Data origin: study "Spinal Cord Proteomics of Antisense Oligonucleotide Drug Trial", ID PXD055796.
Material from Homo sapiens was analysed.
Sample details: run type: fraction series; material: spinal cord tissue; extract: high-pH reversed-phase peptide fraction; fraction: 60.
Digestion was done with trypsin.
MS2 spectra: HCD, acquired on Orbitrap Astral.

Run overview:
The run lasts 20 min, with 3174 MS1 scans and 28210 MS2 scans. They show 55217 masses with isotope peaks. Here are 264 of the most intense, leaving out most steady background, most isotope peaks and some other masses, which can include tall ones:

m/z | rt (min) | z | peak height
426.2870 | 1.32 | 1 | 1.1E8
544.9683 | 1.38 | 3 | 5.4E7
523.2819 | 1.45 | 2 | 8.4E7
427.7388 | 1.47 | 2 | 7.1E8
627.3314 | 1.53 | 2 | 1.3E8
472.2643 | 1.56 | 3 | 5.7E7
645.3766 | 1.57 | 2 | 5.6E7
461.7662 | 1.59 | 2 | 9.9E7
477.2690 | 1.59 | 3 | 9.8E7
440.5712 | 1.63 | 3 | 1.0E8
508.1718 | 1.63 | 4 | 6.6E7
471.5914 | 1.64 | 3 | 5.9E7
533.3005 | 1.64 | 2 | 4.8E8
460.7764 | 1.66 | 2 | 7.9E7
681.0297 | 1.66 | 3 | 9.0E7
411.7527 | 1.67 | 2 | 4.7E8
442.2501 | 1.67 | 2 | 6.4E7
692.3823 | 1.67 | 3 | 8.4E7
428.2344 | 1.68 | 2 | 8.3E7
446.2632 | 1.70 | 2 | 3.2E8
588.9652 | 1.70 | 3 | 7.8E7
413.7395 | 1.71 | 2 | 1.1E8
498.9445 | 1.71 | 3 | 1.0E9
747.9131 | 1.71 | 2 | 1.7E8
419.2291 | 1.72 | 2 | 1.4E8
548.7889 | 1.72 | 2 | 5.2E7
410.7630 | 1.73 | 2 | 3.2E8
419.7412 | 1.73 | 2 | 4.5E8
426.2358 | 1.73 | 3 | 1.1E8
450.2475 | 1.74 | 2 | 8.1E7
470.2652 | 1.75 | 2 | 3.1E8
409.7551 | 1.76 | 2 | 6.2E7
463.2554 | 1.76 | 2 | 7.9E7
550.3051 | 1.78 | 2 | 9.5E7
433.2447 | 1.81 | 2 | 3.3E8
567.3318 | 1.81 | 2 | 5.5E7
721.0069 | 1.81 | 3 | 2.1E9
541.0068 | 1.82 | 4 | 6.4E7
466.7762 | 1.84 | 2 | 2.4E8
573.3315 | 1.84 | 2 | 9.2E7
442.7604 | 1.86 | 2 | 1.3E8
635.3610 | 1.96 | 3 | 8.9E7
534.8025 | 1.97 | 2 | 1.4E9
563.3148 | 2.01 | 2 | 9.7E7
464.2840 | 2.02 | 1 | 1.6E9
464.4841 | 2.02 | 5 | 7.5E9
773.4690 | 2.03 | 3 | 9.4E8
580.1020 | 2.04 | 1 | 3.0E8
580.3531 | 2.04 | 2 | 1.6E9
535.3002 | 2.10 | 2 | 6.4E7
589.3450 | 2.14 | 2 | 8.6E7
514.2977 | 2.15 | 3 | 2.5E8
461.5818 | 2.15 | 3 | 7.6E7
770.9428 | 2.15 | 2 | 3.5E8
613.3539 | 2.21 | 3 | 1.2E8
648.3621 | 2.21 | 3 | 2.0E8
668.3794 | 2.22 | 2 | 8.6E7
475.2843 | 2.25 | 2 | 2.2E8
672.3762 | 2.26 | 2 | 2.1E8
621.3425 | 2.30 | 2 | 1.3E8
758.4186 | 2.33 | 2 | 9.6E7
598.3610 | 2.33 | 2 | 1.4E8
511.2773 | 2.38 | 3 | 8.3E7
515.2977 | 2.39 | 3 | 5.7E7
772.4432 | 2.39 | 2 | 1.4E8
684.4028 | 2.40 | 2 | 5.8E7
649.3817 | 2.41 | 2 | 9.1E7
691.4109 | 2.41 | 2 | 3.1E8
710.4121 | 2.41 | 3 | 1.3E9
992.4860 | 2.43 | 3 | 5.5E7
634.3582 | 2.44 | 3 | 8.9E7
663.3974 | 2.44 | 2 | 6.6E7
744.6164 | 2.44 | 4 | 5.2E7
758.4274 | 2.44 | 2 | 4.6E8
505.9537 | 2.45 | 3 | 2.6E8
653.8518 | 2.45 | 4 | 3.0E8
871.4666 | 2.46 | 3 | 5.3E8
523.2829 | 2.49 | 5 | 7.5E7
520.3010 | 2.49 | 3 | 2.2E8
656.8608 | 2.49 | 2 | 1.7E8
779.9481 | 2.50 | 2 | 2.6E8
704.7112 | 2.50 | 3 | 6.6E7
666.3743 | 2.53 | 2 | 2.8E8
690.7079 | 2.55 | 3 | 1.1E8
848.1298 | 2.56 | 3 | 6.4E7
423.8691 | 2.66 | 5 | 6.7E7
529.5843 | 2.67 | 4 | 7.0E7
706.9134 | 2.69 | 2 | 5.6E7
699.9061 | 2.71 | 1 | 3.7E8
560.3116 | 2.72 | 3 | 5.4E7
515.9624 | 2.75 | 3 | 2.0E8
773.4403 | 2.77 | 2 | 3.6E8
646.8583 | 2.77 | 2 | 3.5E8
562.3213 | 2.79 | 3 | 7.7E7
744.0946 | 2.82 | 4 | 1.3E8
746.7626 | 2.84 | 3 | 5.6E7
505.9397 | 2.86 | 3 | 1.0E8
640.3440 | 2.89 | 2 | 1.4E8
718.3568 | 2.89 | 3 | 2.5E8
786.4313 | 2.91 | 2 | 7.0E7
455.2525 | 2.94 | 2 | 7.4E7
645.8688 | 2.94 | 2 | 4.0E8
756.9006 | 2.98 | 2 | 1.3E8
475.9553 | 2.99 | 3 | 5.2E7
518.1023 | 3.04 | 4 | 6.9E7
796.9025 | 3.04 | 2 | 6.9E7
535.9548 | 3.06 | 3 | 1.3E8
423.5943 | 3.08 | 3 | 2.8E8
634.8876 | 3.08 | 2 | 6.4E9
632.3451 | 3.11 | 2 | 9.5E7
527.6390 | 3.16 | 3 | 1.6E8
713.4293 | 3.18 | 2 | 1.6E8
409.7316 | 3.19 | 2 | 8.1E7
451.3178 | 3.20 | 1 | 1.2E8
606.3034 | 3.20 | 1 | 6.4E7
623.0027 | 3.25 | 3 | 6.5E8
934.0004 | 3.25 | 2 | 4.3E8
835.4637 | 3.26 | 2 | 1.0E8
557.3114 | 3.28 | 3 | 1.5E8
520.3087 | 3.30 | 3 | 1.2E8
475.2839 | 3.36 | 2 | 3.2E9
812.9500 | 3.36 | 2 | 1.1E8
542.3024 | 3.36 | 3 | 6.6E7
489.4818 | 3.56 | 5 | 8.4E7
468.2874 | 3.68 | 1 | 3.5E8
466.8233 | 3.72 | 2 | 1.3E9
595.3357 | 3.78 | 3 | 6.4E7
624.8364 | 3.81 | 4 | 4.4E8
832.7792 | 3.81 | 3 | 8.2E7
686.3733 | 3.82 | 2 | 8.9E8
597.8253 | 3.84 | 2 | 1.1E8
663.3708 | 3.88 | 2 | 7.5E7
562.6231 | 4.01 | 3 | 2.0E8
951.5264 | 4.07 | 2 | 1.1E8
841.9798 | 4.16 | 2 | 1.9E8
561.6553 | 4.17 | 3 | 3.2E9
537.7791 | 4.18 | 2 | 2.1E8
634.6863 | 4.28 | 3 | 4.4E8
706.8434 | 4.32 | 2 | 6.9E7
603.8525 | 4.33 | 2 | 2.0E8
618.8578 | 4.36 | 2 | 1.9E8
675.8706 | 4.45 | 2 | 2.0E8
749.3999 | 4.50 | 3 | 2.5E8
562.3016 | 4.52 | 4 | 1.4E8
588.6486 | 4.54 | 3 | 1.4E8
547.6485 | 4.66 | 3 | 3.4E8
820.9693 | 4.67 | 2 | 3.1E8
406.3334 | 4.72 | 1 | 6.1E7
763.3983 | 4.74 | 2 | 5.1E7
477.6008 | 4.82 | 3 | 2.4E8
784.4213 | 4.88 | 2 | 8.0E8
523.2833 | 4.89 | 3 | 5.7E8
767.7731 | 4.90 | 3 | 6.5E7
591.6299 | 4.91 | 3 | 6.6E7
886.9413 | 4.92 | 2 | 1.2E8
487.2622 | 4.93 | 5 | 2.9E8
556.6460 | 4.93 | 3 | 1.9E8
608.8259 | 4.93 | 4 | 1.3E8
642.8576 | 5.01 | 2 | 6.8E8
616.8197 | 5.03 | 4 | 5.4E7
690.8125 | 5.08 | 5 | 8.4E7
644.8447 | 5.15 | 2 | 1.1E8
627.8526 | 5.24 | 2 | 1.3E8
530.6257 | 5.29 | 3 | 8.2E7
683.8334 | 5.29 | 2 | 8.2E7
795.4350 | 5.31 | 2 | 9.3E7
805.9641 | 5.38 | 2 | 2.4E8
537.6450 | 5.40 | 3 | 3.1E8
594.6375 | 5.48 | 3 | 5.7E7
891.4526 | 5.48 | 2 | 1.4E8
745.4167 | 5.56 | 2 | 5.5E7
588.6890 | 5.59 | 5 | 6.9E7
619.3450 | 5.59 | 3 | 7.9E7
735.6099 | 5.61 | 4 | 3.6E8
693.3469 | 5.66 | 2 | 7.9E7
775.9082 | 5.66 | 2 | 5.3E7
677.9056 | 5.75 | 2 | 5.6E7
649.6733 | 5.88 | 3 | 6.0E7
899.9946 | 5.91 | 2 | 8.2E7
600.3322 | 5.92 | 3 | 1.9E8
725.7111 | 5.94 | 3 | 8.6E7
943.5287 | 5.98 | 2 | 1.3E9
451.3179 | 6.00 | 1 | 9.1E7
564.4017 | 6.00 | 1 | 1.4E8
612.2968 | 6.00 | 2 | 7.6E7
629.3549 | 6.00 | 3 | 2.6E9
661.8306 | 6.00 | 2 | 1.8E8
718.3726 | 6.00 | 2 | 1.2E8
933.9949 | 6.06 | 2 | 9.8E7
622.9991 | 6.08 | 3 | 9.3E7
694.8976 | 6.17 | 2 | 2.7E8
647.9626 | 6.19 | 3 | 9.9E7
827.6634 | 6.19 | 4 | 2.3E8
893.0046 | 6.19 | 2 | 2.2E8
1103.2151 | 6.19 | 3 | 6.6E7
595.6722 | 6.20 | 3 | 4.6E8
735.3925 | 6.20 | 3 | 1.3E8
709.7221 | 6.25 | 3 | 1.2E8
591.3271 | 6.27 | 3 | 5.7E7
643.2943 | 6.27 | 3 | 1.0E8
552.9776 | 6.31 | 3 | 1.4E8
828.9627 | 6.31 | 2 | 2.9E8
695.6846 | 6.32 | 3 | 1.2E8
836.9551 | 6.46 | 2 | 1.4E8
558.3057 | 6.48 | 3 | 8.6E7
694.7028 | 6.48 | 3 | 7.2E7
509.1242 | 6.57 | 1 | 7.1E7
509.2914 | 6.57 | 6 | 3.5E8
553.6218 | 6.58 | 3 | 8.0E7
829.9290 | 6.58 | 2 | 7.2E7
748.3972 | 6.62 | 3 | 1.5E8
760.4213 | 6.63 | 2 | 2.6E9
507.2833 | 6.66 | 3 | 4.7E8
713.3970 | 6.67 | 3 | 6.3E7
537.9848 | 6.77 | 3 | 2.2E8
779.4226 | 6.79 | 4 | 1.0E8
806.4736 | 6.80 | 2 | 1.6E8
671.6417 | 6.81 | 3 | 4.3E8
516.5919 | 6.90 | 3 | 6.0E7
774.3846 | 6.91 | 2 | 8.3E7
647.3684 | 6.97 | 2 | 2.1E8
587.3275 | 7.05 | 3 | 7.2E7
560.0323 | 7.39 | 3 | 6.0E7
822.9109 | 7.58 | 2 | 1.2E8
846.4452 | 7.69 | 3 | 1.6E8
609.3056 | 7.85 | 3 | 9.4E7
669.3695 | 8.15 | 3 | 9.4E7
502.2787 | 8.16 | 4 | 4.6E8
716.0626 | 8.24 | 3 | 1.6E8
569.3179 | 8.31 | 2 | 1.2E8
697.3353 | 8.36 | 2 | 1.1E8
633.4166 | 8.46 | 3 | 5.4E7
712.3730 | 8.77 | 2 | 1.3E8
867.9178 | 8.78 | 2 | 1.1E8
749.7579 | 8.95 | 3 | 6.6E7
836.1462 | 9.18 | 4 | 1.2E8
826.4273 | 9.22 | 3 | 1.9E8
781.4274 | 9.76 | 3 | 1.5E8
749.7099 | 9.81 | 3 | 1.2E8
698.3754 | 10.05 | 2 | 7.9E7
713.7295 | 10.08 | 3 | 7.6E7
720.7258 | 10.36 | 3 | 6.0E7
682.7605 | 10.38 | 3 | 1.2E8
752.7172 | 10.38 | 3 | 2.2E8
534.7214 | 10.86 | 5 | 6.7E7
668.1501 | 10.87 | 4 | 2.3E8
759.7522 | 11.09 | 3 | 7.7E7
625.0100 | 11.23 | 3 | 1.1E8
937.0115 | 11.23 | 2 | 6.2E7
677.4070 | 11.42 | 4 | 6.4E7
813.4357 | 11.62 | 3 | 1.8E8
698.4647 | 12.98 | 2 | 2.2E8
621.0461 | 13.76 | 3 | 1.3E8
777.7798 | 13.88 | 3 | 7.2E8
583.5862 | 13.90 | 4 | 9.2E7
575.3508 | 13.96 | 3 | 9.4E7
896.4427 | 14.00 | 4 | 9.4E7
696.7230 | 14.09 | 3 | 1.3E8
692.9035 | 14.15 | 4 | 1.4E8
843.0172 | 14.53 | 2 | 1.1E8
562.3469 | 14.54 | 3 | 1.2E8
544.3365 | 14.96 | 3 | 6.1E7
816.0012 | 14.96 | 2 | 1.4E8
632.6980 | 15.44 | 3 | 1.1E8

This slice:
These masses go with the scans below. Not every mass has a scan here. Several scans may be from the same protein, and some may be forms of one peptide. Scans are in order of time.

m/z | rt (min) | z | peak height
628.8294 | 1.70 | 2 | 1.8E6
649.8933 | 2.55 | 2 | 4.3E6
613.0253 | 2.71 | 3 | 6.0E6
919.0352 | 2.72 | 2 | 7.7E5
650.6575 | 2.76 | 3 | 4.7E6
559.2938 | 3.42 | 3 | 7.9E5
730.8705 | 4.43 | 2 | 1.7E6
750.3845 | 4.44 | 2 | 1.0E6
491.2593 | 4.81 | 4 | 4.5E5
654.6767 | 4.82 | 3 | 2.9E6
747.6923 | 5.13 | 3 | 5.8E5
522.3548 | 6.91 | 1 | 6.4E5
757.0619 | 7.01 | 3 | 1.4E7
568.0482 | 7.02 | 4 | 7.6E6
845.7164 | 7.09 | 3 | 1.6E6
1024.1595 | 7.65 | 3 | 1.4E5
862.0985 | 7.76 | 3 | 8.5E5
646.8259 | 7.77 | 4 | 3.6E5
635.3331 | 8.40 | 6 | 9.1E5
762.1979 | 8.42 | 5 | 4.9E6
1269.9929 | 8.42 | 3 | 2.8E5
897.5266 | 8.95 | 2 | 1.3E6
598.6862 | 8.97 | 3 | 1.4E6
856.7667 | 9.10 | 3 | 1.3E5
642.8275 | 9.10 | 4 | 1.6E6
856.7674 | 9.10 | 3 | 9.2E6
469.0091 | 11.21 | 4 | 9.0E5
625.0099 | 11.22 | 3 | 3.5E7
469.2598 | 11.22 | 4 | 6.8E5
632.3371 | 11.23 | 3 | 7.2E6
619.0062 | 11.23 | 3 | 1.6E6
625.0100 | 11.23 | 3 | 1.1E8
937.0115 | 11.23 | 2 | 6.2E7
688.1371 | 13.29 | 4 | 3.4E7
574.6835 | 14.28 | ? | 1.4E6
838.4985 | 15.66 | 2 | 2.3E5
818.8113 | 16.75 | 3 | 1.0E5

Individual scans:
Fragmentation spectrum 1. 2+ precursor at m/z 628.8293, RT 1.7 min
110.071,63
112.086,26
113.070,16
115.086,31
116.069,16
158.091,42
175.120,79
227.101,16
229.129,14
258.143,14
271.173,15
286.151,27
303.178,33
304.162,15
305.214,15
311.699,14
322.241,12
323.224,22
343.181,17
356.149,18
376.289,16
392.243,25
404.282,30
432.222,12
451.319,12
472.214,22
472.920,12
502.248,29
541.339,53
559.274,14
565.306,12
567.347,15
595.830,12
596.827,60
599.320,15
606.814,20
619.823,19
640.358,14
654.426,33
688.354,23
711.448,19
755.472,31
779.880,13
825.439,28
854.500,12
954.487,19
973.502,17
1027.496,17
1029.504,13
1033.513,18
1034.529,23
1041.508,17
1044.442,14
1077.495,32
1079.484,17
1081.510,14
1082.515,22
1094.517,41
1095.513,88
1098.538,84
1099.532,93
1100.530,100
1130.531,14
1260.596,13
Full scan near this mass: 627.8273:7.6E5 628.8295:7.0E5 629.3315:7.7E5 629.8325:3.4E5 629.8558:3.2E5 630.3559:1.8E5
Assigned peaks: 175.120 [y1], 158.091 [y1-NH3], 303.178 [y3], 825.439 [b5], 286.151 [y3-NH3], 112.086 [immonium R-NH3], 392.243 [b1], 472.214 [y5-NH3], 619.823 [precursor-H2O++], 954.487 [b6], 305.214 [intact tag], 229.129 [y2-NH3], 640.358 [b3], 432.222 [y4]
Likeliest peptide: [+304.2071]-SFTQGEGAR (98%)
From: Matrilin-2 (MATN2, O00339)

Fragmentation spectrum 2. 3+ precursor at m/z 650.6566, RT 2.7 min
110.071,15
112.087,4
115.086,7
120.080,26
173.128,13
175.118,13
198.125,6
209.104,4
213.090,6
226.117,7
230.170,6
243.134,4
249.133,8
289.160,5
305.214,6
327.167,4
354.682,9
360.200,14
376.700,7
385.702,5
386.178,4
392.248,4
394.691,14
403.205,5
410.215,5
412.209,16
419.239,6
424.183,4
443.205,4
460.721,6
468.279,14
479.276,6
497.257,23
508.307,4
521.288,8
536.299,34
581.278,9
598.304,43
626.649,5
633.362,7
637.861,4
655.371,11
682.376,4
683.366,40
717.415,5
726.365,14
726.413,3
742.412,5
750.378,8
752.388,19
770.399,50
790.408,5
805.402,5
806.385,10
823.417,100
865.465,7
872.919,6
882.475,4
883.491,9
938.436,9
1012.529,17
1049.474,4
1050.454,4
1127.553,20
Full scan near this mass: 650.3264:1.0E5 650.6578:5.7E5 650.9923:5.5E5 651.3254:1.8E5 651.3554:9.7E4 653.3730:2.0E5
Assigned peaks: 823.417 [y7], 770.399 [b5], 598.304 [y5], 683.366 [b4], 536.299 [b3], 120.080 [immonium F], 497.257 [y4], 1127.553 [b8], 752.388 [b5-H2O], 1012.529 [b7], 412.209 [y7++], 110.071 [immonium H], 726.365 [y6], 360.200 [y3], 175.118 [y1], 655.371 [a4], 806.385 [y7-NH3], 938.436 [y8], 354.682 [y6-H2O++], 581.278 [y5-NH3], 883.491 [b6], 249.133 [y4++], 226.117 [internal PQ], 865.465 [b6-H2O], 198.125 [internal PQ-CO], 460.721 [y8-H2O++], 479.276 [b2], 305.214 [intact tag], 289.160 [y2], 403.205 [y7-H2O++], 805.402 [y7-H2O], 112.087 [immonium R-NH3], 1049.474 [y9-H2O], 327.167 [internal PQT], 392.248 [b1], 209.104 [internal HA], 243.134 [internal LE], 1050.454 [y9-NH3], 508.307 [a3]
Likeliest peptide: [+304.2071]-SSGFSLEDPQTHANR (99%)
From: Heat shock protein HSP 90-alpha (HSP90AA1, P07900)

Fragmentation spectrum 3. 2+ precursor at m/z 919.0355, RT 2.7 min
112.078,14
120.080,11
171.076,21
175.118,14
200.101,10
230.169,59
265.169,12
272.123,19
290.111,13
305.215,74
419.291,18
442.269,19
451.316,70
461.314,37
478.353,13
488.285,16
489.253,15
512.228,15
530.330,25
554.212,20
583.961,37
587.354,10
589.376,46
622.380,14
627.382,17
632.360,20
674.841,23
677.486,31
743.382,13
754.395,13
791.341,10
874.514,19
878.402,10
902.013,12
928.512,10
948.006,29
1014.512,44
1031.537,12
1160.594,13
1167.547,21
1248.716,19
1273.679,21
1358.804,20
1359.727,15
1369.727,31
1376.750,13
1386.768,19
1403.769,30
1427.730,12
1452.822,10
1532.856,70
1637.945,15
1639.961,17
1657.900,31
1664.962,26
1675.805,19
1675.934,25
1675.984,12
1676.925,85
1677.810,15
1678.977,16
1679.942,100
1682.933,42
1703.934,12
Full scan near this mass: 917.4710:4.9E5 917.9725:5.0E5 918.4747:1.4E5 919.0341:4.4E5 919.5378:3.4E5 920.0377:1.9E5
Assigned peaks: 305.215 [intact tag], 451.316 [y1], 589.376 [b2], 1014.512 [b6-NH3], 461.314 [b1], 677.486 [y3], 1369.727 [b9-NH3], 1273.679 [b8], 1248.716 [y8], 1386.768 [b9], 1359.727 [y9-NH3], 1376.750 [y9], 1160.594 [b7], 1031.537 [b6]
Likeliest peptide: [+304.2071]-RQPSEEEIIK[+304.2071] (98%)
From: Astrocytic phosphoprotein PEA-15 (PEA15, Q15121)

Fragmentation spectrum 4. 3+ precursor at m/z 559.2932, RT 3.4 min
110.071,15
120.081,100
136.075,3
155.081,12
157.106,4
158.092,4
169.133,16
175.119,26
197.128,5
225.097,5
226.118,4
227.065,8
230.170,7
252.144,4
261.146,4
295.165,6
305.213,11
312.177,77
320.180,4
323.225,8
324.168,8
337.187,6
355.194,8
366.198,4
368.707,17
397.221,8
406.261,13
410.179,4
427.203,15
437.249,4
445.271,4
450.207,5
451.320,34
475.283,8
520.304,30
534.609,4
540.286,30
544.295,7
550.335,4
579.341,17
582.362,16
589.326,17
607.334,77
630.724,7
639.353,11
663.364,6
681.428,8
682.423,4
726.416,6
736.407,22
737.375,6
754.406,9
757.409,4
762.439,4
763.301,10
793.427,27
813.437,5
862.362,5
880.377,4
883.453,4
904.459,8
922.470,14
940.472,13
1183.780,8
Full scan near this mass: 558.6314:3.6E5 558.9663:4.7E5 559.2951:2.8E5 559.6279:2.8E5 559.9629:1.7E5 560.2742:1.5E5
Assigned peaks: 120.081 [immonium F], 607.334 [b3], 312.177 [y2], 540.286 [y4], 520.304 [b2], 793.427 [y7], 175.119 [y1], 736.407 [y6], 579.341 [a3], 368.707 [y6++], 589.326 [b3-H2O], 169.133 [internal PV-CO], 110.071 [immonium H], 427.203 [y3], 922.470 [y8], 406.261 [b1], 940.472 [b6], 155.081 [internal GP], 639.353 [y5], 305.213 [intact tag], 754.406 [b4], 397.221 [y7++], 904.459 [y8-H2O], 737.375 [b4-NH3], 197.128 [internal PV], 410.179 [y3-NH3], 883.453 [b5], 158.092 [y1-NH3], 320.180 [y5++], 157.106 [y1-H2O]
Likeliest peptide: [+304.2071]-TNSFEGPVLDHR (99%)
From: Complement component C8 beta chain (C8B, P07358)

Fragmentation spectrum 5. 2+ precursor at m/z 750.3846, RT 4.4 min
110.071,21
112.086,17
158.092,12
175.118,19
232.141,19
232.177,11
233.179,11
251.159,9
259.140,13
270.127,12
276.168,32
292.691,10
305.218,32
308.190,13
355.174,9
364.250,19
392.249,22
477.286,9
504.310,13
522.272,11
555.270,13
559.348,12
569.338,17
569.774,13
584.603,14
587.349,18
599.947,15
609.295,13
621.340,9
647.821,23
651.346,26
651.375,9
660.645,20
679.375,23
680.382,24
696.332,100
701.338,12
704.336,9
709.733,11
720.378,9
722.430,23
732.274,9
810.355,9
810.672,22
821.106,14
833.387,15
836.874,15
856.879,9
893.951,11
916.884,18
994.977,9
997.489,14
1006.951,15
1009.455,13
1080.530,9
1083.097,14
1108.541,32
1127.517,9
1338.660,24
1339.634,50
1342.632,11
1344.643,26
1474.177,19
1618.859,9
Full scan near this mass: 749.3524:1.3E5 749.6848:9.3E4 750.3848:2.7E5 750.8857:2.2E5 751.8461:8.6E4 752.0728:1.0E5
Assigned peaks: 696.332 [y6], 1108.541 [y10], 276.168 [y2], 392.249 [b1], 175.118 [y1], 364.250 [a1], 112.086 [immonium R-NH3], 609.295 [y5], 259.140 [y2-NH3], 158.092 [y1-NH3]
Likeliest peptide: [+304.2071]-SPLSDSGFETR (99%)
From: Ankyrin-3 (ANK3, Q12955)

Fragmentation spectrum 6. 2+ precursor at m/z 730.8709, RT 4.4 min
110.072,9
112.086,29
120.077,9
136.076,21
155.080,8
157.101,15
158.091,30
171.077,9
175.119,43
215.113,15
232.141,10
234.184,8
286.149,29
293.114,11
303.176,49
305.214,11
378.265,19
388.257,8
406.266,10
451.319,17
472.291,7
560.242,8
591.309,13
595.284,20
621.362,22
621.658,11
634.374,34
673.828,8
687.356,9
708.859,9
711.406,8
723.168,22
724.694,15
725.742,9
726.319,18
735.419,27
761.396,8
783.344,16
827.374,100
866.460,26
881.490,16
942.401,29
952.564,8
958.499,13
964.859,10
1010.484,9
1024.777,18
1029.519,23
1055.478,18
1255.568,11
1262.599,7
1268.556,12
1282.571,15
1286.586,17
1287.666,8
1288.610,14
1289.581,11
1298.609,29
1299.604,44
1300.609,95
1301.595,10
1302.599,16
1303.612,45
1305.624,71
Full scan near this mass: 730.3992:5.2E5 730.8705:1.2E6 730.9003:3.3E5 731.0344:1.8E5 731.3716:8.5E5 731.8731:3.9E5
Assigned peaks: 827.374 [y7], 303.176 [y3], 175.119 [y1], 634.374 [b3], 158.091 [y1-NH3], 112.086 [immonium R-NH3], 286.149 [y3-NH3], 942.401 [y8], 735.419 [b4], 866.460 [b5], 1029.519 [b6], 136.076 [immonium Y], 595.284 [y5], 378.265 [a1], 1055.478 [y9], 726.319 [y6], 215.113 [y2-NH3], 305.214 [intact tag], 293.114 [internal YE], 232.141 [y2], 406.266 [b1]
Likeliest peptide: [+304.2071]-TLDTMYEAGR (99%)
From: Transmembrane channel-like protein 6 (TMC6, Q7Z403)

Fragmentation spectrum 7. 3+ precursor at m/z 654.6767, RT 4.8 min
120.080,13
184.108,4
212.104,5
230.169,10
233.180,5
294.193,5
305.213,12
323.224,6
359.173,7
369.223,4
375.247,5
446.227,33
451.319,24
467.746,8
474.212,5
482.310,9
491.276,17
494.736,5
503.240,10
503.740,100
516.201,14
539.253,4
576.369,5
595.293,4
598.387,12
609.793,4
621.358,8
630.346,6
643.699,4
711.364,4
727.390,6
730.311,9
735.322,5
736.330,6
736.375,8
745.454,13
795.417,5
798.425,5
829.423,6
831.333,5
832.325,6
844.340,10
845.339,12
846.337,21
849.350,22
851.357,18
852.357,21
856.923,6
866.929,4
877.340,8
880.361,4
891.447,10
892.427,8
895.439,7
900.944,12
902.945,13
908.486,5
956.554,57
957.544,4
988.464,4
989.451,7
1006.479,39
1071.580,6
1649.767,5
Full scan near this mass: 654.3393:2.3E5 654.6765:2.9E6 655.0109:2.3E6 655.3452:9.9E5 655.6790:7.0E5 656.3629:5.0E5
Assigned peaks: 503.740 [b6++], 956.554 [y5], 1006.479 [b6], 446.227 [b5++], 451.319 [y1], 491.276 [b2], 516.201 [internal DRED], 745.454 [y3], 120.080 [immonium F], 598.387 [y2], 305.213 [intact tag], 891.447 [b5], 736.375 [y9++], 989.451 [b6-NH3], 359.173 [internal PNF], 1071.580 [y6], 630.346 [b3-NH3], 494.736 [b6-H2O++], 212.104 [internal PN], 184.108 [internal PN-CO], 988.464 [b6-H2O]
Likeliest peptide: [+304.2071]-ADREDDPNFFK[+304.2071] (99%)
From: Glutamate dehydrogenase 1, mitochondrial (GLUD1, P00367) (or a close relative)

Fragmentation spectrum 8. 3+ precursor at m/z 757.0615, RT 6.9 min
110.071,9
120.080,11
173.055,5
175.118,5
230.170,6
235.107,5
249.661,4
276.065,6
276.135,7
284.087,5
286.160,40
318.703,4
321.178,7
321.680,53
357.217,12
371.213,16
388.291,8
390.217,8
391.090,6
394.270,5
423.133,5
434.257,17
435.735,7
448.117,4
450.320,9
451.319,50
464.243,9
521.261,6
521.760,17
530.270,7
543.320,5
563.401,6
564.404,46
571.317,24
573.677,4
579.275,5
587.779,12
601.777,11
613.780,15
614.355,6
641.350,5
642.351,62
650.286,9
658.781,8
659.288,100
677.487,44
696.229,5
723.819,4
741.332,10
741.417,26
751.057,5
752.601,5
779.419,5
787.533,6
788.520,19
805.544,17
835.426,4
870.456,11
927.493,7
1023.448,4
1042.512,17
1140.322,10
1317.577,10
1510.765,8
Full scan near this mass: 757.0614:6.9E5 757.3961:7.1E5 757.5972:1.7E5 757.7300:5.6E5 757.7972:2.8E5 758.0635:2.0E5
Assigned peaks: 659.288 [b9++], 642.351 [b3], 321.680 [b3++], 451.319 [y1], 564.404 [y2], 677.487 [y3], 286.160 [b2++], 741.417 [b4], 571.317 [b2], 788.520 [y4-NH3], 521.760 [b7++], 1042.512 [b7], 805.544 [y4], 434.257 [b1], 371.213 [b4++], 120.080 [immonium F], 870.456 [b5], 601.777 [b8++], 1317.577 [b9], 464.243 [b6++], 650.286 [b9-H2O++], 110.071 [immonium H], 1510.765 [y10-H2O], 276.135 [internal FQ], 927.493 [b6], 435.735 [b5++], 276.065 [internal DC[+57.0215]], 614.355 [a3], 787.533 [y4-H2O], 391.090 [internal DC[+57.0215]D], 543.320 [a2], 423.133 [internal C[+57.0215]DF], 751.057 [precursor-H2O+++], 173.055 [internal GD], 723.819 [b10-H2O++]
Likeliest peptide: [+304.2071]-EHAVEGDC[+57.0215]DFQLLK[+304.2071] (99%)
From: Alpha-2-HS-glycoprotein (AHSG, P02765)

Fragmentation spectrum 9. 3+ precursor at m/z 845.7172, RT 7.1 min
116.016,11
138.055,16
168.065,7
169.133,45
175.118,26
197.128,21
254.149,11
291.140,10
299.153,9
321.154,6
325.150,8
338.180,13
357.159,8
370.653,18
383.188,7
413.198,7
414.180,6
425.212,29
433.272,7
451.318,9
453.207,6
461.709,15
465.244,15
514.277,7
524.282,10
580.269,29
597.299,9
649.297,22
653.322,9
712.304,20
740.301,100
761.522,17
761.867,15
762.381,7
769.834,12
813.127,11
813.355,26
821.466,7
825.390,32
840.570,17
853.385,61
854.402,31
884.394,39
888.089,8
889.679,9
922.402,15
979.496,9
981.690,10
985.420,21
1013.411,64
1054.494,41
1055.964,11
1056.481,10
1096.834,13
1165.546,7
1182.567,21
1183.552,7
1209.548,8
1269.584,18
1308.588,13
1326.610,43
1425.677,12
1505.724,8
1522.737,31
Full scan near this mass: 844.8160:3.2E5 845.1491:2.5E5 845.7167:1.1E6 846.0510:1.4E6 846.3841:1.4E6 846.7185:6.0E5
Assigned peaks: 740.301 [b3], 1013.411 [b5], 853.385 [b4], 169.133 [internal PV-CO], 1326.610 [y12], 1054.494 [y9], 884.394 [y7], 825.390 [a4], 1522.737 [y14], 580.269 [b2], 425.212 [y3], 813.355 [y6], 175.118 [y1], 197.128 [internal PV], 985.420 [a5], 1182.567 [y10], 712.304 [a3], 1269.584 [y11], 465.244 [b1], 761.867 [y14++], 338.180 [y2], 1308.588 [y12-H2O], 1425.677 [y13], 254.149 [internal PVG], 524.282 [y4], 653.322 [y5], 1209.548 [b7], 357.159 [internal C[+57.0215]PV], 321.154 [y2-NH3], 414.180 [internal C[+57.0215]PVG]
Likeliest peptide: [+304.2071]-C[+57.0215]DC[+57.0215]IC[+57.0215]PVGSQGLAC[+57.0215]EVSYR (99%)
From: Complement component C8 beta chain (C8B, P07358)

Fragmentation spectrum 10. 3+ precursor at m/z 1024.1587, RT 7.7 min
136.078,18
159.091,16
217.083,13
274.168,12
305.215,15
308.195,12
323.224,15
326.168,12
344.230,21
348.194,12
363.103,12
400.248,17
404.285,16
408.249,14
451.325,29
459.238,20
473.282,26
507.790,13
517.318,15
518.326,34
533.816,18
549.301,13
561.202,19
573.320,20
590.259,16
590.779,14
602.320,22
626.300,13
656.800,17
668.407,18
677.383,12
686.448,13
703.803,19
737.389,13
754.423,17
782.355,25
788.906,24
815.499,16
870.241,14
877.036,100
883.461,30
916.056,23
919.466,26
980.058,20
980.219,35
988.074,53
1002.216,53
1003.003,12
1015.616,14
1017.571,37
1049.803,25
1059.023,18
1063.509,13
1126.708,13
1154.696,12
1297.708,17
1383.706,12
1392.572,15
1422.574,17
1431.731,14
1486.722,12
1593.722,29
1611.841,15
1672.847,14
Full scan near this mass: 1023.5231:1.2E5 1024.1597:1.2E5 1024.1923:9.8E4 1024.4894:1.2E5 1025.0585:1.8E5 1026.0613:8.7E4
Assigned peaks: 518.326 [b2], 883.461 [y5], 451.325 [y1], 136.078 [immonium Y], 754.423 [y4], 404.285 [b1], 815.499 [b5], 305.215 [intact tag], 1015.616 [b7], 737.389 [y4-NH3]
Likeliest peptide: [+304.2071]-VNPVTSLSENYTC[+57.0215]SDSEESSEK[+304.2071] (90%)
From: cGMP-inhibited 3',5'-cyclic phosphodiesterase 3A (PDE3A, Q14432)

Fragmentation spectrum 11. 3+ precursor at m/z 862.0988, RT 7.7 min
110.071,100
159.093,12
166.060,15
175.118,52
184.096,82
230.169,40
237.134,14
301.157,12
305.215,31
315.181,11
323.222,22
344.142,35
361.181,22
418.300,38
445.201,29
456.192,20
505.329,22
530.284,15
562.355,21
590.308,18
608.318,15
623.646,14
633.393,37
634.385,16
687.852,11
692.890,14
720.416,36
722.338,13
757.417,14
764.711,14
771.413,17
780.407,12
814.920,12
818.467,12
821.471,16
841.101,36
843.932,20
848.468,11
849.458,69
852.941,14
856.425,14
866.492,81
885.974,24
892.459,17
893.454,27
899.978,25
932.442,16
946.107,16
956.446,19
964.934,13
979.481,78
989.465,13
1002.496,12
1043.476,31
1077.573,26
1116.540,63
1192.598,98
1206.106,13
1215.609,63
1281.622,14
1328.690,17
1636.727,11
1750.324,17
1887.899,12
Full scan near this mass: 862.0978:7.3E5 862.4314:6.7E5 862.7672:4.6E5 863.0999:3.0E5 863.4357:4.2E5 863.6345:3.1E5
Assigned peaks: 110.071 [immonium H], 1192.598 [b8], 979.481 [y9-CH4SO], 849.458 [b6], 1116.540 [y10-CH4SO], 1215.609 [y11-CH4SO], 175.118 [y1], 418.300 [b1], 633.393 [b4], 720.416 [b5], 305.215 [intact tag], 1043.476 [y9], 1077.573 [b7], 899.978 [b14++], 505.329 [b2], 562.355 [b3], 956.446 [y8], 1328.690 [y12-CH4SO], 771.413 [b11++], 821.471 [a6], 530.284 [b7-H2O++], 856.425 [precursor-NH3+++], 1887.899 [y16-CH4SO], 814.920 [b12++], 687.852 [y12-H2O++]
Likeliest peptide: [+304.2071]-ISGASEK[+100.0160]DIVHSGLAYTM[+15.9949]ER (90%)
From: Glutamate dehydrogenase 1, mitochondrial (GLUD1, P00367)

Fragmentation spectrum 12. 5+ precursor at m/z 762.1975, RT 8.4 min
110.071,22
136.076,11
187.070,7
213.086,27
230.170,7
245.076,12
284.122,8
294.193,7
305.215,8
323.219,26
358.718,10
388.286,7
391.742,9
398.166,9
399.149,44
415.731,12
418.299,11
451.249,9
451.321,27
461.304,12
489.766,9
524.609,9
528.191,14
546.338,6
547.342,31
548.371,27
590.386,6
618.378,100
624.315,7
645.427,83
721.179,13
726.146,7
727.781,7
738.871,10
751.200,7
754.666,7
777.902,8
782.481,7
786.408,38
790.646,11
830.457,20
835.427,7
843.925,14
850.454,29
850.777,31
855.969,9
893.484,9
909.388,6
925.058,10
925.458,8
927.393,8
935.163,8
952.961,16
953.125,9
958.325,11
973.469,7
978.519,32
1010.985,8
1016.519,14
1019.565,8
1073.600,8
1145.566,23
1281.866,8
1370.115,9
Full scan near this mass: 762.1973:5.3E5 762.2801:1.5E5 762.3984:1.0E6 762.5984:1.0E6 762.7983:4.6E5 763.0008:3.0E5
Assigned peaks: 618.378 [b3], 645.427 [y3], 399.149 [internal PDAD], 786.408 [y11++], 978.519 [b13-H2O++], 547.342 [b2], 850.454 [y17+++], 548.371 [y2], 213.086 [internal PD], 451.321 [y1], 323.219 [y3++], 1145.566 [b8], 110.071 [immonium H], 830.457 [b5], 1016.519 [b7], 528.191 [internal PDADE], 843.925 [y12++], 245.076 [internal DE], 418.299 [b1], 136.076 [immonium Y], 398.166 [internal DPGQ], 524.609 [y11+++], 391.742 [y4++], 305.215 [intact tag], 284.122 [internal APD], 1073.600 [y6], 777.902 [y11-NH3++], 973.469 [y14-NH3++], 782.481 [y4], 187.070 [internal DA], 590.386 [a3]
Likeliest peptide: [+304.2071]-LEAPDADELPK[+304.2071]GEFDPGQDTYQHPPK[+304.2071] (99%)
From: Aconitate hydratase, mitochondrial (ACO2, Q99798)

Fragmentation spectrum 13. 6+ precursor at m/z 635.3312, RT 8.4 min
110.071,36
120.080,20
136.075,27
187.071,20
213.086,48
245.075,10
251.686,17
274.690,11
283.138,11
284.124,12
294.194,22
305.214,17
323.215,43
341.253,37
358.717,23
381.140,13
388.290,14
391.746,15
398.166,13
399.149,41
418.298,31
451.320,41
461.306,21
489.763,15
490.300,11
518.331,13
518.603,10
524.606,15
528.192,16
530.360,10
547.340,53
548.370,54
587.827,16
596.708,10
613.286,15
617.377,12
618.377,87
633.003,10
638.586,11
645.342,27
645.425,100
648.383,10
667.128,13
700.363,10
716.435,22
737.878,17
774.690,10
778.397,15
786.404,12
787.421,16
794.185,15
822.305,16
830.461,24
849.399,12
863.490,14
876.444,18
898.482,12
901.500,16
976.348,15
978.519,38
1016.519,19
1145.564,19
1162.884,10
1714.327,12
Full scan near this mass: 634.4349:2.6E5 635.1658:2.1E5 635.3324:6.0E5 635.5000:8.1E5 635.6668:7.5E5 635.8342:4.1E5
Same neutral mass as scan 12, at another charge and at about the same time. Recurring here: scan 12's b8, y1, y2, y3, y3++, y4++, y11++ and y11+++.
Assigned peaks: 645.425 [y3], 618.377 [b3], 548.370 [y2], 547.340 [b2], 213.086 [internal PD], 323.215 [y3++], 399.149 [internal PDAD], 451.320 [y1], 978.519 [b13-H2O++], 110.071 [immonium H], 418.298 [b1], 136.075 [immonium Y], 645.342 [y8++], 830.461 [b5], 187.071 [internal DA], 120.080 [immonium F], 1016.519 [b7], 1145.564 [b8], 737.878 [y10++], 305.214 [intact tag], 901.500 [b6], 587.827 [y7++], 528.192 [internal PDADE], 524.606 [y11+++], 391.746 [y4++], 863.490 [internal PK[+304.2071]GEF], 398.166 [internal DPGQ], 284.124 [internal APD], 786.404 [y11++], 274.690 [y2++], 283.138 [internal PGQ], 700.363 [y9-H2O++], 530.360 [y2-H2O], 245.075 [internal DE]
Likeliest peptide: [+304.2071]-LEAPDADELPK[+304.2071]GEFDPGQDTYQHPPK[+304.2071] (99%)
From: Aconitate hydratase, mitochondrial (ACO2, Q99798)

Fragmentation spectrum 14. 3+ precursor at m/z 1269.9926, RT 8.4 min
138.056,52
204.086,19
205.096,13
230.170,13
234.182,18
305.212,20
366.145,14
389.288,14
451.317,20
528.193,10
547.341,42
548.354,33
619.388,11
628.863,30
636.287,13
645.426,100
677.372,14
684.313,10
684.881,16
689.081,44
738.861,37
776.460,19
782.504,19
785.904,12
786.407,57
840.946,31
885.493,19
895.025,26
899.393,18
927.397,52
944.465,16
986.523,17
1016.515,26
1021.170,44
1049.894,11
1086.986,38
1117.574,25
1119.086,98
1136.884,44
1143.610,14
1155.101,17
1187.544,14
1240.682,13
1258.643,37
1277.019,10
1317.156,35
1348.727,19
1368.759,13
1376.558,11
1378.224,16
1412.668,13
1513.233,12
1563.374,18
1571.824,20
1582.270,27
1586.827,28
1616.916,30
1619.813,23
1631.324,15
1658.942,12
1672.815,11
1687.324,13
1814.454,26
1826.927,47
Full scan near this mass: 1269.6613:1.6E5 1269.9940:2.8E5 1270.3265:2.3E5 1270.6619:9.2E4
Assigned peaks: 645.426 [y3], 786.407 [y11++], 547.341 [b2], 1258.643 [b9], 1317.156 [b19++], 1016.515 [b7], 305.212 [intact tag], 451.317 [y1], 1571.824 [y11], 885.493 [b11-H2O++], 1513.233 [b22++], 528.193 [internal PDADE]
Likeliest peptide: [+304.2071]-LEAPDADELPK[+304.2071]GEFDPGQDTYQHPPK[+304.2071] picked at isotope +1 (75%)
From: Aconitate hydratase, mitochondrial (ACO2, Q99798), if the peptide is right

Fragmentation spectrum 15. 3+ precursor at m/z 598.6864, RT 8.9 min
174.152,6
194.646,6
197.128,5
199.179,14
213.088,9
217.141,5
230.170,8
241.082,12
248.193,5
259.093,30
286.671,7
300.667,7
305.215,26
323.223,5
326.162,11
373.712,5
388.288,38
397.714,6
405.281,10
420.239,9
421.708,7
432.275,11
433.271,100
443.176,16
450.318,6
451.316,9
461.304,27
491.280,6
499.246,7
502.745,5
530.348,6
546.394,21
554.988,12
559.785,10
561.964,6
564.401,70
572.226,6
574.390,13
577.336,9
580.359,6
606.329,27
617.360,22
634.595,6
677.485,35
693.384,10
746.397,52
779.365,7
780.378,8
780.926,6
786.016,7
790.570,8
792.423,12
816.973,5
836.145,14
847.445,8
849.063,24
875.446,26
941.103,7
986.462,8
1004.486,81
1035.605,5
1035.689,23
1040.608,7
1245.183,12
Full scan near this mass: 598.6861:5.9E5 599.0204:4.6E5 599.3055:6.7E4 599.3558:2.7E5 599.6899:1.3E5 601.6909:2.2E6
Assigned peaks: 433.271 [b1], 1004.486 [b6], 564.401 [y2], 746.397 [b4], 677.485 [y3], 259.093 [internal EE], 305.215 [intact tag], 875.446 [b5], 617.360 [b3], 546.394 [y2-H2O], 443.176 [internal PSEE], 241.082 [internal EE-H2O], 405.281 [a1], 847.445 [a5], 986.462 [b6-H2O], 790.570 [y4]
Likeliest peptide: [+304.2071]-QPSEEEIIK[+304.2071]L (99%)
From: Astrocytic phosphoprotein PEA-15 (PEA15, Q15121)

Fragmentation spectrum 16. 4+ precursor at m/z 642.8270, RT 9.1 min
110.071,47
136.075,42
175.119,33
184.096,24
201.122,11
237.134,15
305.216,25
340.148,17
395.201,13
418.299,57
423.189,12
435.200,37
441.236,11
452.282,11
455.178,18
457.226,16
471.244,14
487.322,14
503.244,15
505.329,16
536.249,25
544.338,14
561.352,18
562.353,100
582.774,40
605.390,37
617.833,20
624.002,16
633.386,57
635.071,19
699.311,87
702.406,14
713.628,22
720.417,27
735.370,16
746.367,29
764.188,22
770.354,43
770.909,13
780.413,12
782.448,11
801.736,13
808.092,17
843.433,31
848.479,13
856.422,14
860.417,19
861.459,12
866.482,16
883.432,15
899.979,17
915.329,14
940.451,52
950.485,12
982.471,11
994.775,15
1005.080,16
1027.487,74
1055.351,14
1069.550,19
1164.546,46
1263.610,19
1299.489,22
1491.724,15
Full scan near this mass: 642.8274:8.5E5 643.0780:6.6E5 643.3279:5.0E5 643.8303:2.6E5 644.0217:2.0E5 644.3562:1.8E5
Against scan 11, the neutral mass is about 16.00 Da lighter. Recurring here: scan 11's b1, b2, b3, b4, b5, b14++ and y1. Shifted by that mass: scan 11's y8 to 940.451, y9 to 1027.487.
Assigned peaks: 562.353 [b3], 699.311 [y5], 1027.487 [y9], 418.299 [b1], 633.386 [b4], 940.451 [y8], 110.071 [immonium H], 1164.546 [y10], 770.354 [y6], 136.075 [immonium Y], 582.774 [y10++], 605.390 [a4], 435.200 [y3], 175.119 [y1], 843.433 [b13++], 746.367 [y13++], 720.417 [b5], 536.249 [y4], 305.216 [intact tag], 1263.610 [y11], 860.417 [y14++], 899.979 [b14++], 457.226 [internal K[+100.0160]DI], 505.329 [b2], 624.002 [b15+++], 237.134 [internal VH], 883.432 [y7], 1491.724 [y13], 702.406 [b5-H2O], 544.338 [b3-H2O], 487.322 [b2-H2O], 395.201 [internal HSGL]
Likeliest peptide: [+304.2071]-ISGASEK[+100.0160]DIVHSGLAYTMER (90%)
From: Glutamate dehydrogenase 1, mitochondrial (GLUD1, P00367)

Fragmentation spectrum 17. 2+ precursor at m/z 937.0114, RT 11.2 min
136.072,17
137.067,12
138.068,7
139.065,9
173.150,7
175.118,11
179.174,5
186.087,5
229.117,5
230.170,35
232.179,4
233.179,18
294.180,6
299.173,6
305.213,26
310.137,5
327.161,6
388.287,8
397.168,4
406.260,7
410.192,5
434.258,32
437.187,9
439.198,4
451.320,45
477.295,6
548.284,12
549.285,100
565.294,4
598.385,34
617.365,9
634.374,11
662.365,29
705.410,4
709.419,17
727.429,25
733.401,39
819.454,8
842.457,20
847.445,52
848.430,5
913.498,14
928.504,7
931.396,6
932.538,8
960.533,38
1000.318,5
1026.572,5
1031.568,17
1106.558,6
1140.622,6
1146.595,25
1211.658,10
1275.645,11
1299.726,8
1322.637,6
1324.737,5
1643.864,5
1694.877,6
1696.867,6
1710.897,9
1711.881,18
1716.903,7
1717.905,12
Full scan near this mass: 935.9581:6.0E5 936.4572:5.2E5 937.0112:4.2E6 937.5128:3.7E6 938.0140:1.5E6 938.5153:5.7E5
Assigned peaks: 549.285 [b2], 847.445 [b5], 451.320 [y1], 733.401 [b4], 960.533 [b6], 598.385 [y2], 434.258 [b1], 662.365 [b3], 305.213 [intact tag], 727.429 [y3], 1146.595 [b8], 842.457 [y4], 709.419 [y3-H2O], 1031.568 [b7], 913.498 [y5], 1275.645 [b9], 634.374 [a3], 1211.658 [y8], 932.538 [a6], 819.454 [a5], 406.260 [a1], 928.504 [precursor-NH3++], 1140.622 [y7], 299.173 [internal IAN], 229.117 [internal DI], 186.087 [internal AN], 1324.737 [y9], 1026.572 [y6], 705.410 [a4]
Likeliest peptide: [+304.2071]-EDIANLADEFK[+304.2071] (99%)
From: Aconitate hydratase, mitochondrial (ACO2, Q99798)

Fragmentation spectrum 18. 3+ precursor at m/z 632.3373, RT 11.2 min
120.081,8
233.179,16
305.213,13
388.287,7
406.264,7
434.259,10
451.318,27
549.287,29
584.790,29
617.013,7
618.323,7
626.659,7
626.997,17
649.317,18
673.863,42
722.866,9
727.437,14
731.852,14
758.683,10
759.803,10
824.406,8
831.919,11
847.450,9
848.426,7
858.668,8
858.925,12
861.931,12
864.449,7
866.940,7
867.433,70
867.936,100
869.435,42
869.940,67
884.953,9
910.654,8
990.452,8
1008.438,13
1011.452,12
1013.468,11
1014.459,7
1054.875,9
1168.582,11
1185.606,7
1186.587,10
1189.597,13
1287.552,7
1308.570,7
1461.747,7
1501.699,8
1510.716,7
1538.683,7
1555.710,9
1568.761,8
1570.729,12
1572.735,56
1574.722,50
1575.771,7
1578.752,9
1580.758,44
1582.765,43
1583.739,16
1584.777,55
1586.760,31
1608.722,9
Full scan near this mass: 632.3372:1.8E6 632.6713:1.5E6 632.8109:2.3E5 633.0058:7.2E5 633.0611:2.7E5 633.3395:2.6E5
Against scan 17, this peptide measures about 21.98 Da heavier. Recurring here: that scan's b1, b2, b5, y1 and y3. Moved by the same mass: scan 17's b8 to 1168.582, y4 to 864.449.
Assigned peaks: 673.863 [y9++], 549.287 [b2], 451.318 [y1], 727.437 [y3], 305.213 [intact tag], 1168.582 [b8], 434.259 [b1], 847.450 [b5], 722.866 [y10-NH3++], 120.081 [immonium F], 1461.747 [y10], 406.264 [a1], 864.449 [y4], 626.659 [precursor-NH3+++]
Likeliest peptide: [+304.2071]-EDIANLADEFK[+304.2071] with a sodium ion in place of a proton (+21.982 Da); the site is not settled (90%)
From: Aconitate hydratase, mitochondrial (ACO2, Q99798)

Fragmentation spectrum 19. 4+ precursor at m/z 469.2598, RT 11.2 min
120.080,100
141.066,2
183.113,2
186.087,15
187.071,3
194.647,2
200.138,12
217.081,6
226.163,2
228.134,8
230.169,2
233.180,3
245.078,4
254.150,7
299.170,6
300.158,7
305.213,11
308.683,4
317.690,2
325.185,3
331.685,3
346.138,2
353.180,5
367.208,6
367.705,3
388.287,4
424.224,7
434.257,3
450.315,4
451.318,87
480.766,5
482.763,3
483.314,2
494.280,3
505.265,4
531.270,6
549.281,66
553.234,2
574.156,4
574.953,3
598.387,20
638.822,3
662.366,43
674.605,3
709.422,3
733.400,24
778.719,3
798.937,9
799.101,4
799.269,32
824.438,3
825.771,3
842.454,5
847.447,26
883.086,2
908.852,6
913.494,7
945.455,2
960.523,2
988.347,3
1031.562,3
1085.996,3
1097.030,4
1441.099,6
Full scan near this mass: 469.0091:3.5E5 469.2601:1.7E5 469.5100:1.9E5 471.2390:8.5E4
Assigned peaks: 120.080 [immonium F], 451.318 [y1], 549.281 [b2], 662.366 [b3], 847.447 [b5], 733.400 [b4], 598.387 [y2], 186.087 [internal AN], 200.138 [internal NL-CO], 305.213 [intact tag], 228.134 [internal NL], 913.494 [y5], 299.170 [internal IAN], 531.270 [b2-H2O], 217.081 [internal DE-CO], 842.454 [y4], 245.078 [internal DE], 187.071 [internal AD], 434.257 [b1], 709.422 [y3-H2O], 1031.562 [b7], 824.438 [y4-H2O], 226.163 [y1++], 960.523 [b6]
Likeliest peptide: [+304.2071]-EDIANLADEFK[+304.2071] picked at isotope +1 (99%)
From: Aconitate hydratase, mitochondrial (ACO2, Q99798)

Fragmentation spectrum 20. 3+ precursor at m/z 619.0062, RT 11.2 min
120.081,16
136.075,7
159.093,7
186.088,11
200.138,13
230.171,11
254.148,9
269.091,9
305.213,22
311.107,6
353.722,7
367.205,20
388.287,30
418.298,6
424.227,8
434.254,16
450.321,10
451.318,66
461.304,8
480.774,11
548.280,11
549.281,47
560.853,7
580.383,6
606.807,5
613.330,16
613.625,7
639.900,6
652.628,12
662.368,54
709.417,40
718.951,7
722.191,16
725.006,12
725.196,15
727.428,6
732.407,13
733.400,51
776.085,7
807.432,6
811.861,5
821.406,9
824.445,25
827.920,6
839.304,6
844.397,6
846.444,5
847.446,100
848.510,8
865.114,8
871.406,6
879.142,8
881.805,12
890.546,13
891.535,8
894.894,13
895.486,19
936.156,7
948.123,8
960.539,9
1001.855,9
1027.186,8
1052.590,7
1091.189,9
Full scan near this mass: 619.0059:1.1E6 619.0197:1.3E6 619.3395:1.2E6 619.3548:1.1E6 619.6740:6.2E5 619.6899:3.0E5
Against scan 17, this peptide measures about 18.01 Da lighter. Shared peaks include that scan's b1, b2, b3, b4, b5, b6, y1 and y3. Shifted by that mass: scan 17's y4 to 824.445, y5 to 895.486.
Assigned peaks: 847.446 [b5], 451.318 [y1], 662.368 [b3], 733.400 [b4], 549.281 [b2], 709.417 [y3-H2O], 824.445 [y4], 305.213 [intact tag], 895.486 [y5], 120.081 [immonium F], 613.330 [precursor-NH3+++], 434.254 [b1], 186.088 [internal AN], 960.539 [b6], 727.428 [y3]
Likeliest peptide: [+304.2071]-EDIANLAD[-18.0106]EFK[+304.2071] (65%); alternatively [+304.2071]-EDIANLADE[-18.0106]FK[+304.2071] (20%)
These differ only in where the modification sits.
From: Aconitate hydratase, mitochondrial (ACO2, Q99798)

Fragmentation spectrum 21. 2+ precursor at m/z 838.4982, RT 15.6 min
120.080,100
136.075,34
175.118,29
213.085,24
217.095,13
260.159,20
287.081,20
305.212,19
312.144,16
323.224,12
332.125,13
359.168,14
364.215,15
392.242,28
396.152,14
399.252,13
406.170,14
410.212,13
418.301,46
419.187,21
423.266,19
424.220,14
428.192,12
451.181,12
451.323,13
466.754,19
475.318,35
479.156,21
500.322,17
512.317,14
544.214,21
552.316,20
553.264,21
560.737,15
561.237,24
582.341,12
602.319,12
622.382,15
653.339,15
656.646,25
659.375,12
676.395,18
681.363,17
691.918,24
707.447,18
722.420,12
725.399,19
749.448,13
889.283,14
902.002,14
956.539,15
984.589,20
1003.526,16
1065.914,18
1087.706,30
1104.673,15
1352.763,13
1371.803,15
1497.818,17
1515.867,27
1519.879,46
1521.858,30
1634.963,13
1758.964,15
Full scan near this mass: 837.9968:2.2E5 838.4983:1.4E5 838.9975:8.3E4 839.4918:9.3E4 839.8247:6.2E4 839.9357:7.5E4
Assigned peaks: -
Likeliest peptide: unknown

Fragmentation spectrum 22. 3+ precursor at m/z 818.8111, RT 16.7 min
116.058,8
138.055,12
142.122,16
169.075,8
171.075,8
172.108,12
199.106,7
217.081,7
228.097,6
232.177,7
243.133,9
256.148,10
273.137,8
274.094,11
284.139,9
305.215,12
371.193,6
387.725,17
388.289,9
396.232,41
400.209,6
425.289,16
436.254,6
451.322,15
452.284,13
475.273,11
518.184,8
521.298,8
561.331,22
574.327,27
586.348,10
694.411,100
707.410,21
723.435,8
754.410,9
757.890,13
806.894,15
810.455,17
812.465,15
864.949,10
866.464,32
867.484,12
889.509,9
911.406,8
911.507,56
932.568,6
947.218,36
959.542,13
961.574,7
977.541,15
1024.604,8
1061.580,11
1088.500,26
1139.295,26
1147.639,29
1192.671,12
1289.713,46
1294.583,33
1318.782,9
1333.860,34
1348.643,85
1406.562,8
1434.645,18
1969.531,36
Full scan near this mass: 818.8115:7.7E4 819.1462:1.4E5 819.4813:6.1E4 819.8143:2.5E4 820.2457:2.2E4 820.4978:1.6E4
Assigned peaks: 694.411 [b3], 911.507 [y6], 1147.639 [b7], 810.455 [y5], 451.322 [y1], 977.541 [b5], 452.284 [b1], 959.542 [b5-H2O], 305.215 [intact tag], 1024.604 [y7], 723.435 [y4]
Likeliest peptide: [+304.2071]-FLEPWLGLGLLTSTGNK[+304.2071] (99%)
From: Cytochrome P450 4V2 (CYP4V2, Q6ZWL3)

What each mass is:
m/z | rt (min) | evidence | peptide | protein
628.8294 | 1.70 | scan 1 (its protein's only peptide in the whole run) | [+304.2071]-SFTQGEGAR | MATN2 (rests on one peptide)
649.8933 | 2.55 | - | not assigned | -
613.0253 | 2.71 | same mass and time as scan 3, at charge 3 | [+304.2071]-RQPSEEEIIK[+304.2071] | PEA15
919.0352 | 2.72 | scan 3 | [+304.2071]-RQPSEEEIIK[+304.2071] | PEA15
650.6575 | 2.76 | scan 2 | [+304.2071]-SSGFSLEDPQTHANR | HSP90AA1
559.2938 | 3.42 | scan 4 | [+304.2071]-TNSFEGPVLDHR | C8B
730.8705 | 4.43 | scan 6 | [+304.2071]-TLDTMYEAGR | TMC6
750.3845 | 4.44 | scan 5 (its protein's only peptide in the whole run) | [+304.2071]-SPLSDSGFETR | ANK3 (rests on one peptide)
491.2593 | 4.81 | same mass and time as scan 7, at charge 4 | [+304.2071]-ADREDDPNFFK[+304.2071] | GLUD1 (or a close relative)
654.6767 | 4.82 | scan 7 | [+304.2071]-ADREDDPNFFK[+304.2071] | GLUD1 (or a close relative)
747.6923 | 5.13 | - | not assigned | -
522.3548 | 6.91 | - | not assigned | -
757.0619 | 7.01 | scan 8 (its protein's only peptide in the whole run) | [+304.2071]-EHAVEGDC[+57.0215]DFQLLK[+304.2071] | AHSG (rests on one peptide)
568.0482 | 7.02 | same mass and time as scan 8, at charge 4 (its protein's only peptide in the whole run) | [+304.2071]-EHAVEGDC[+57.0215]DFQLLK[+304.2071] | AHSG (rests on one peptide)
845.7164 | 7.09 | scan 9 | [+304.2071]-C[+57.0215]DC[+57.0215]IC[+57.0215]PVGSQGLAC[+57.0215]EVSYR | C8B
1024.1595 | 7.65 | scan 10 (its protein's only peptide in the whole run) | [+304.2071]-VNPVTSLSENYTC[+57.0215]SDSEESSEK[+304.2071] | PDE3A (rests on one peptide)
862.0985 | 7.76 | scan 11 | [+304.2071]-ISGASEK[+100.0160]DIVHSGLAYTM[+15.9949]ER | GLUD1
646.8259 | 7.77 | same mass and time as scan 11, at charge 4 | [+304.2071]-ISGASEK[+100.0160]DIVHSGLAYTM[+15.9949]ER | GLUD1
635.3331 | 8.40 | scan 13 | [+304.2071]-LEAPDADELPK[+304.2071]GEFDPGQDTYQHPPK[+304.2071] | ACO2
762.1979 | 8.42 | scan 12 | [+304.2071]-LEAPDADELPK[+304.2071]GEFDPGQDTYQHPPK[+304.2071] | ACO2
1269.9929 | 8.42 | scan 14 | [+304.2071]-LEAPDADELPK[+304.2071]GEFDPGQDTYQHPPK[+304.2071] picked at isotope +1 (uncertain) | ACO2, if the peptide is right
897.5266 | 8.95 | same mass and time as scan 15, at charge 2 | [+304.2071]-QPSEEEIIK[+304.2071]L | PEA15
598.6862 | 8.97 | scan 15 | [+304.2071]-QPSEEEIIK[+304.2071]L | PEA15
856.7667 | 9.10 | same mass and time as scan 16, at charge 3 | [+304.2071]-ISGASEK[+100.0160]DIVHSGLAYTMER | GLUD1
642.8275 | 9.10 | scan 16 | [+304.2071]-ISGASEK[+100.0160]DIVHSGLAYTMER | GLUD1
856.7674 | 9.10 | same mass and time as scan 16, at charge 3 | [+304.2071]-ISGASEK[+100.0160]DIVHSGLAYTMER | GLUD1
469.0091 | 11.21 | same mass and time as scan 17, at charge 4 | [+304.2071]-EDIANLADEFK[+304.2071] | ACO2
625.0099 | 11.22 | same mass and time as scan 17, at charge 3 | [+304.2071]-EDIANLADEFK[+304.2071] | ACO2
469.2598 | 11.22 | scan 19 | [+304.2071]-EDIANLADEFK[+304.2071] picked at isotope +1 | ACO2
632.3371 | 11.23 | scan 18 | [+304.2071]-EDIANLADEFK[+304.2071], carrying a sodium ion in place of a proton (+21.982 Da) at an undetermined site | ACO2
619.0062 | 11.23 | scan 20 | [+304.2071]-EDIANLAD[-18.0106]EFK[+304.2071] (site uncertain) | ACO2
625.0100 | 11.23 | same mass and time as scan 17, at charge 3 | [+304.2071]-EDIANLADEFK[+304.2071] | ACO2
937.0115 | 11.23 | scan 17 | [+304.2071]-EDIANLADEFK[+304.2071] | ACO2
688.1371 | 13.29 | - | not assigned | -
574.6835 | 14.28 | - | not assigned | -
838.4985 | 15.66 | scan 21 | not assigned | -
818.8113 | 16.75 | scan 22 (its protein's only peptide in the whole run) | [+304.2071]-FLEPWLGLGLLTSTGNK[+304.2071] | CYP4V2 (rests on one peptide)

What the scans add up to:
- Scans 3 and 15: 2 peptides of Astrocytic phosphoprotein PEA-15 (PEA15, Q15121). These scans cover residues 113-123 of its 130 residues.
- Scans 4 and 9: 2 peptides of Complement component C8 beta chain (C8B, P07358). These scans cover residues 183-194 and 521-539 of its 591 residues.
- Scans 7, 11 and 16: 2 peptides of Glutamate dehydrogenase 1, mitochondrial (GLUD1, P00367). These scans cover residues 58-68 and 497-516 of its 558 residues. 1 of the peptides could also come from a close relative.
- Scans 12, 13, 17, 18, 19 and 20: 2 peptides of Aconitate hydratase, mitochondrial (ACO2, Q99798). These scans cover residues 313-323 and 524-549 of its 780 residues. Scan 14 may belong here too.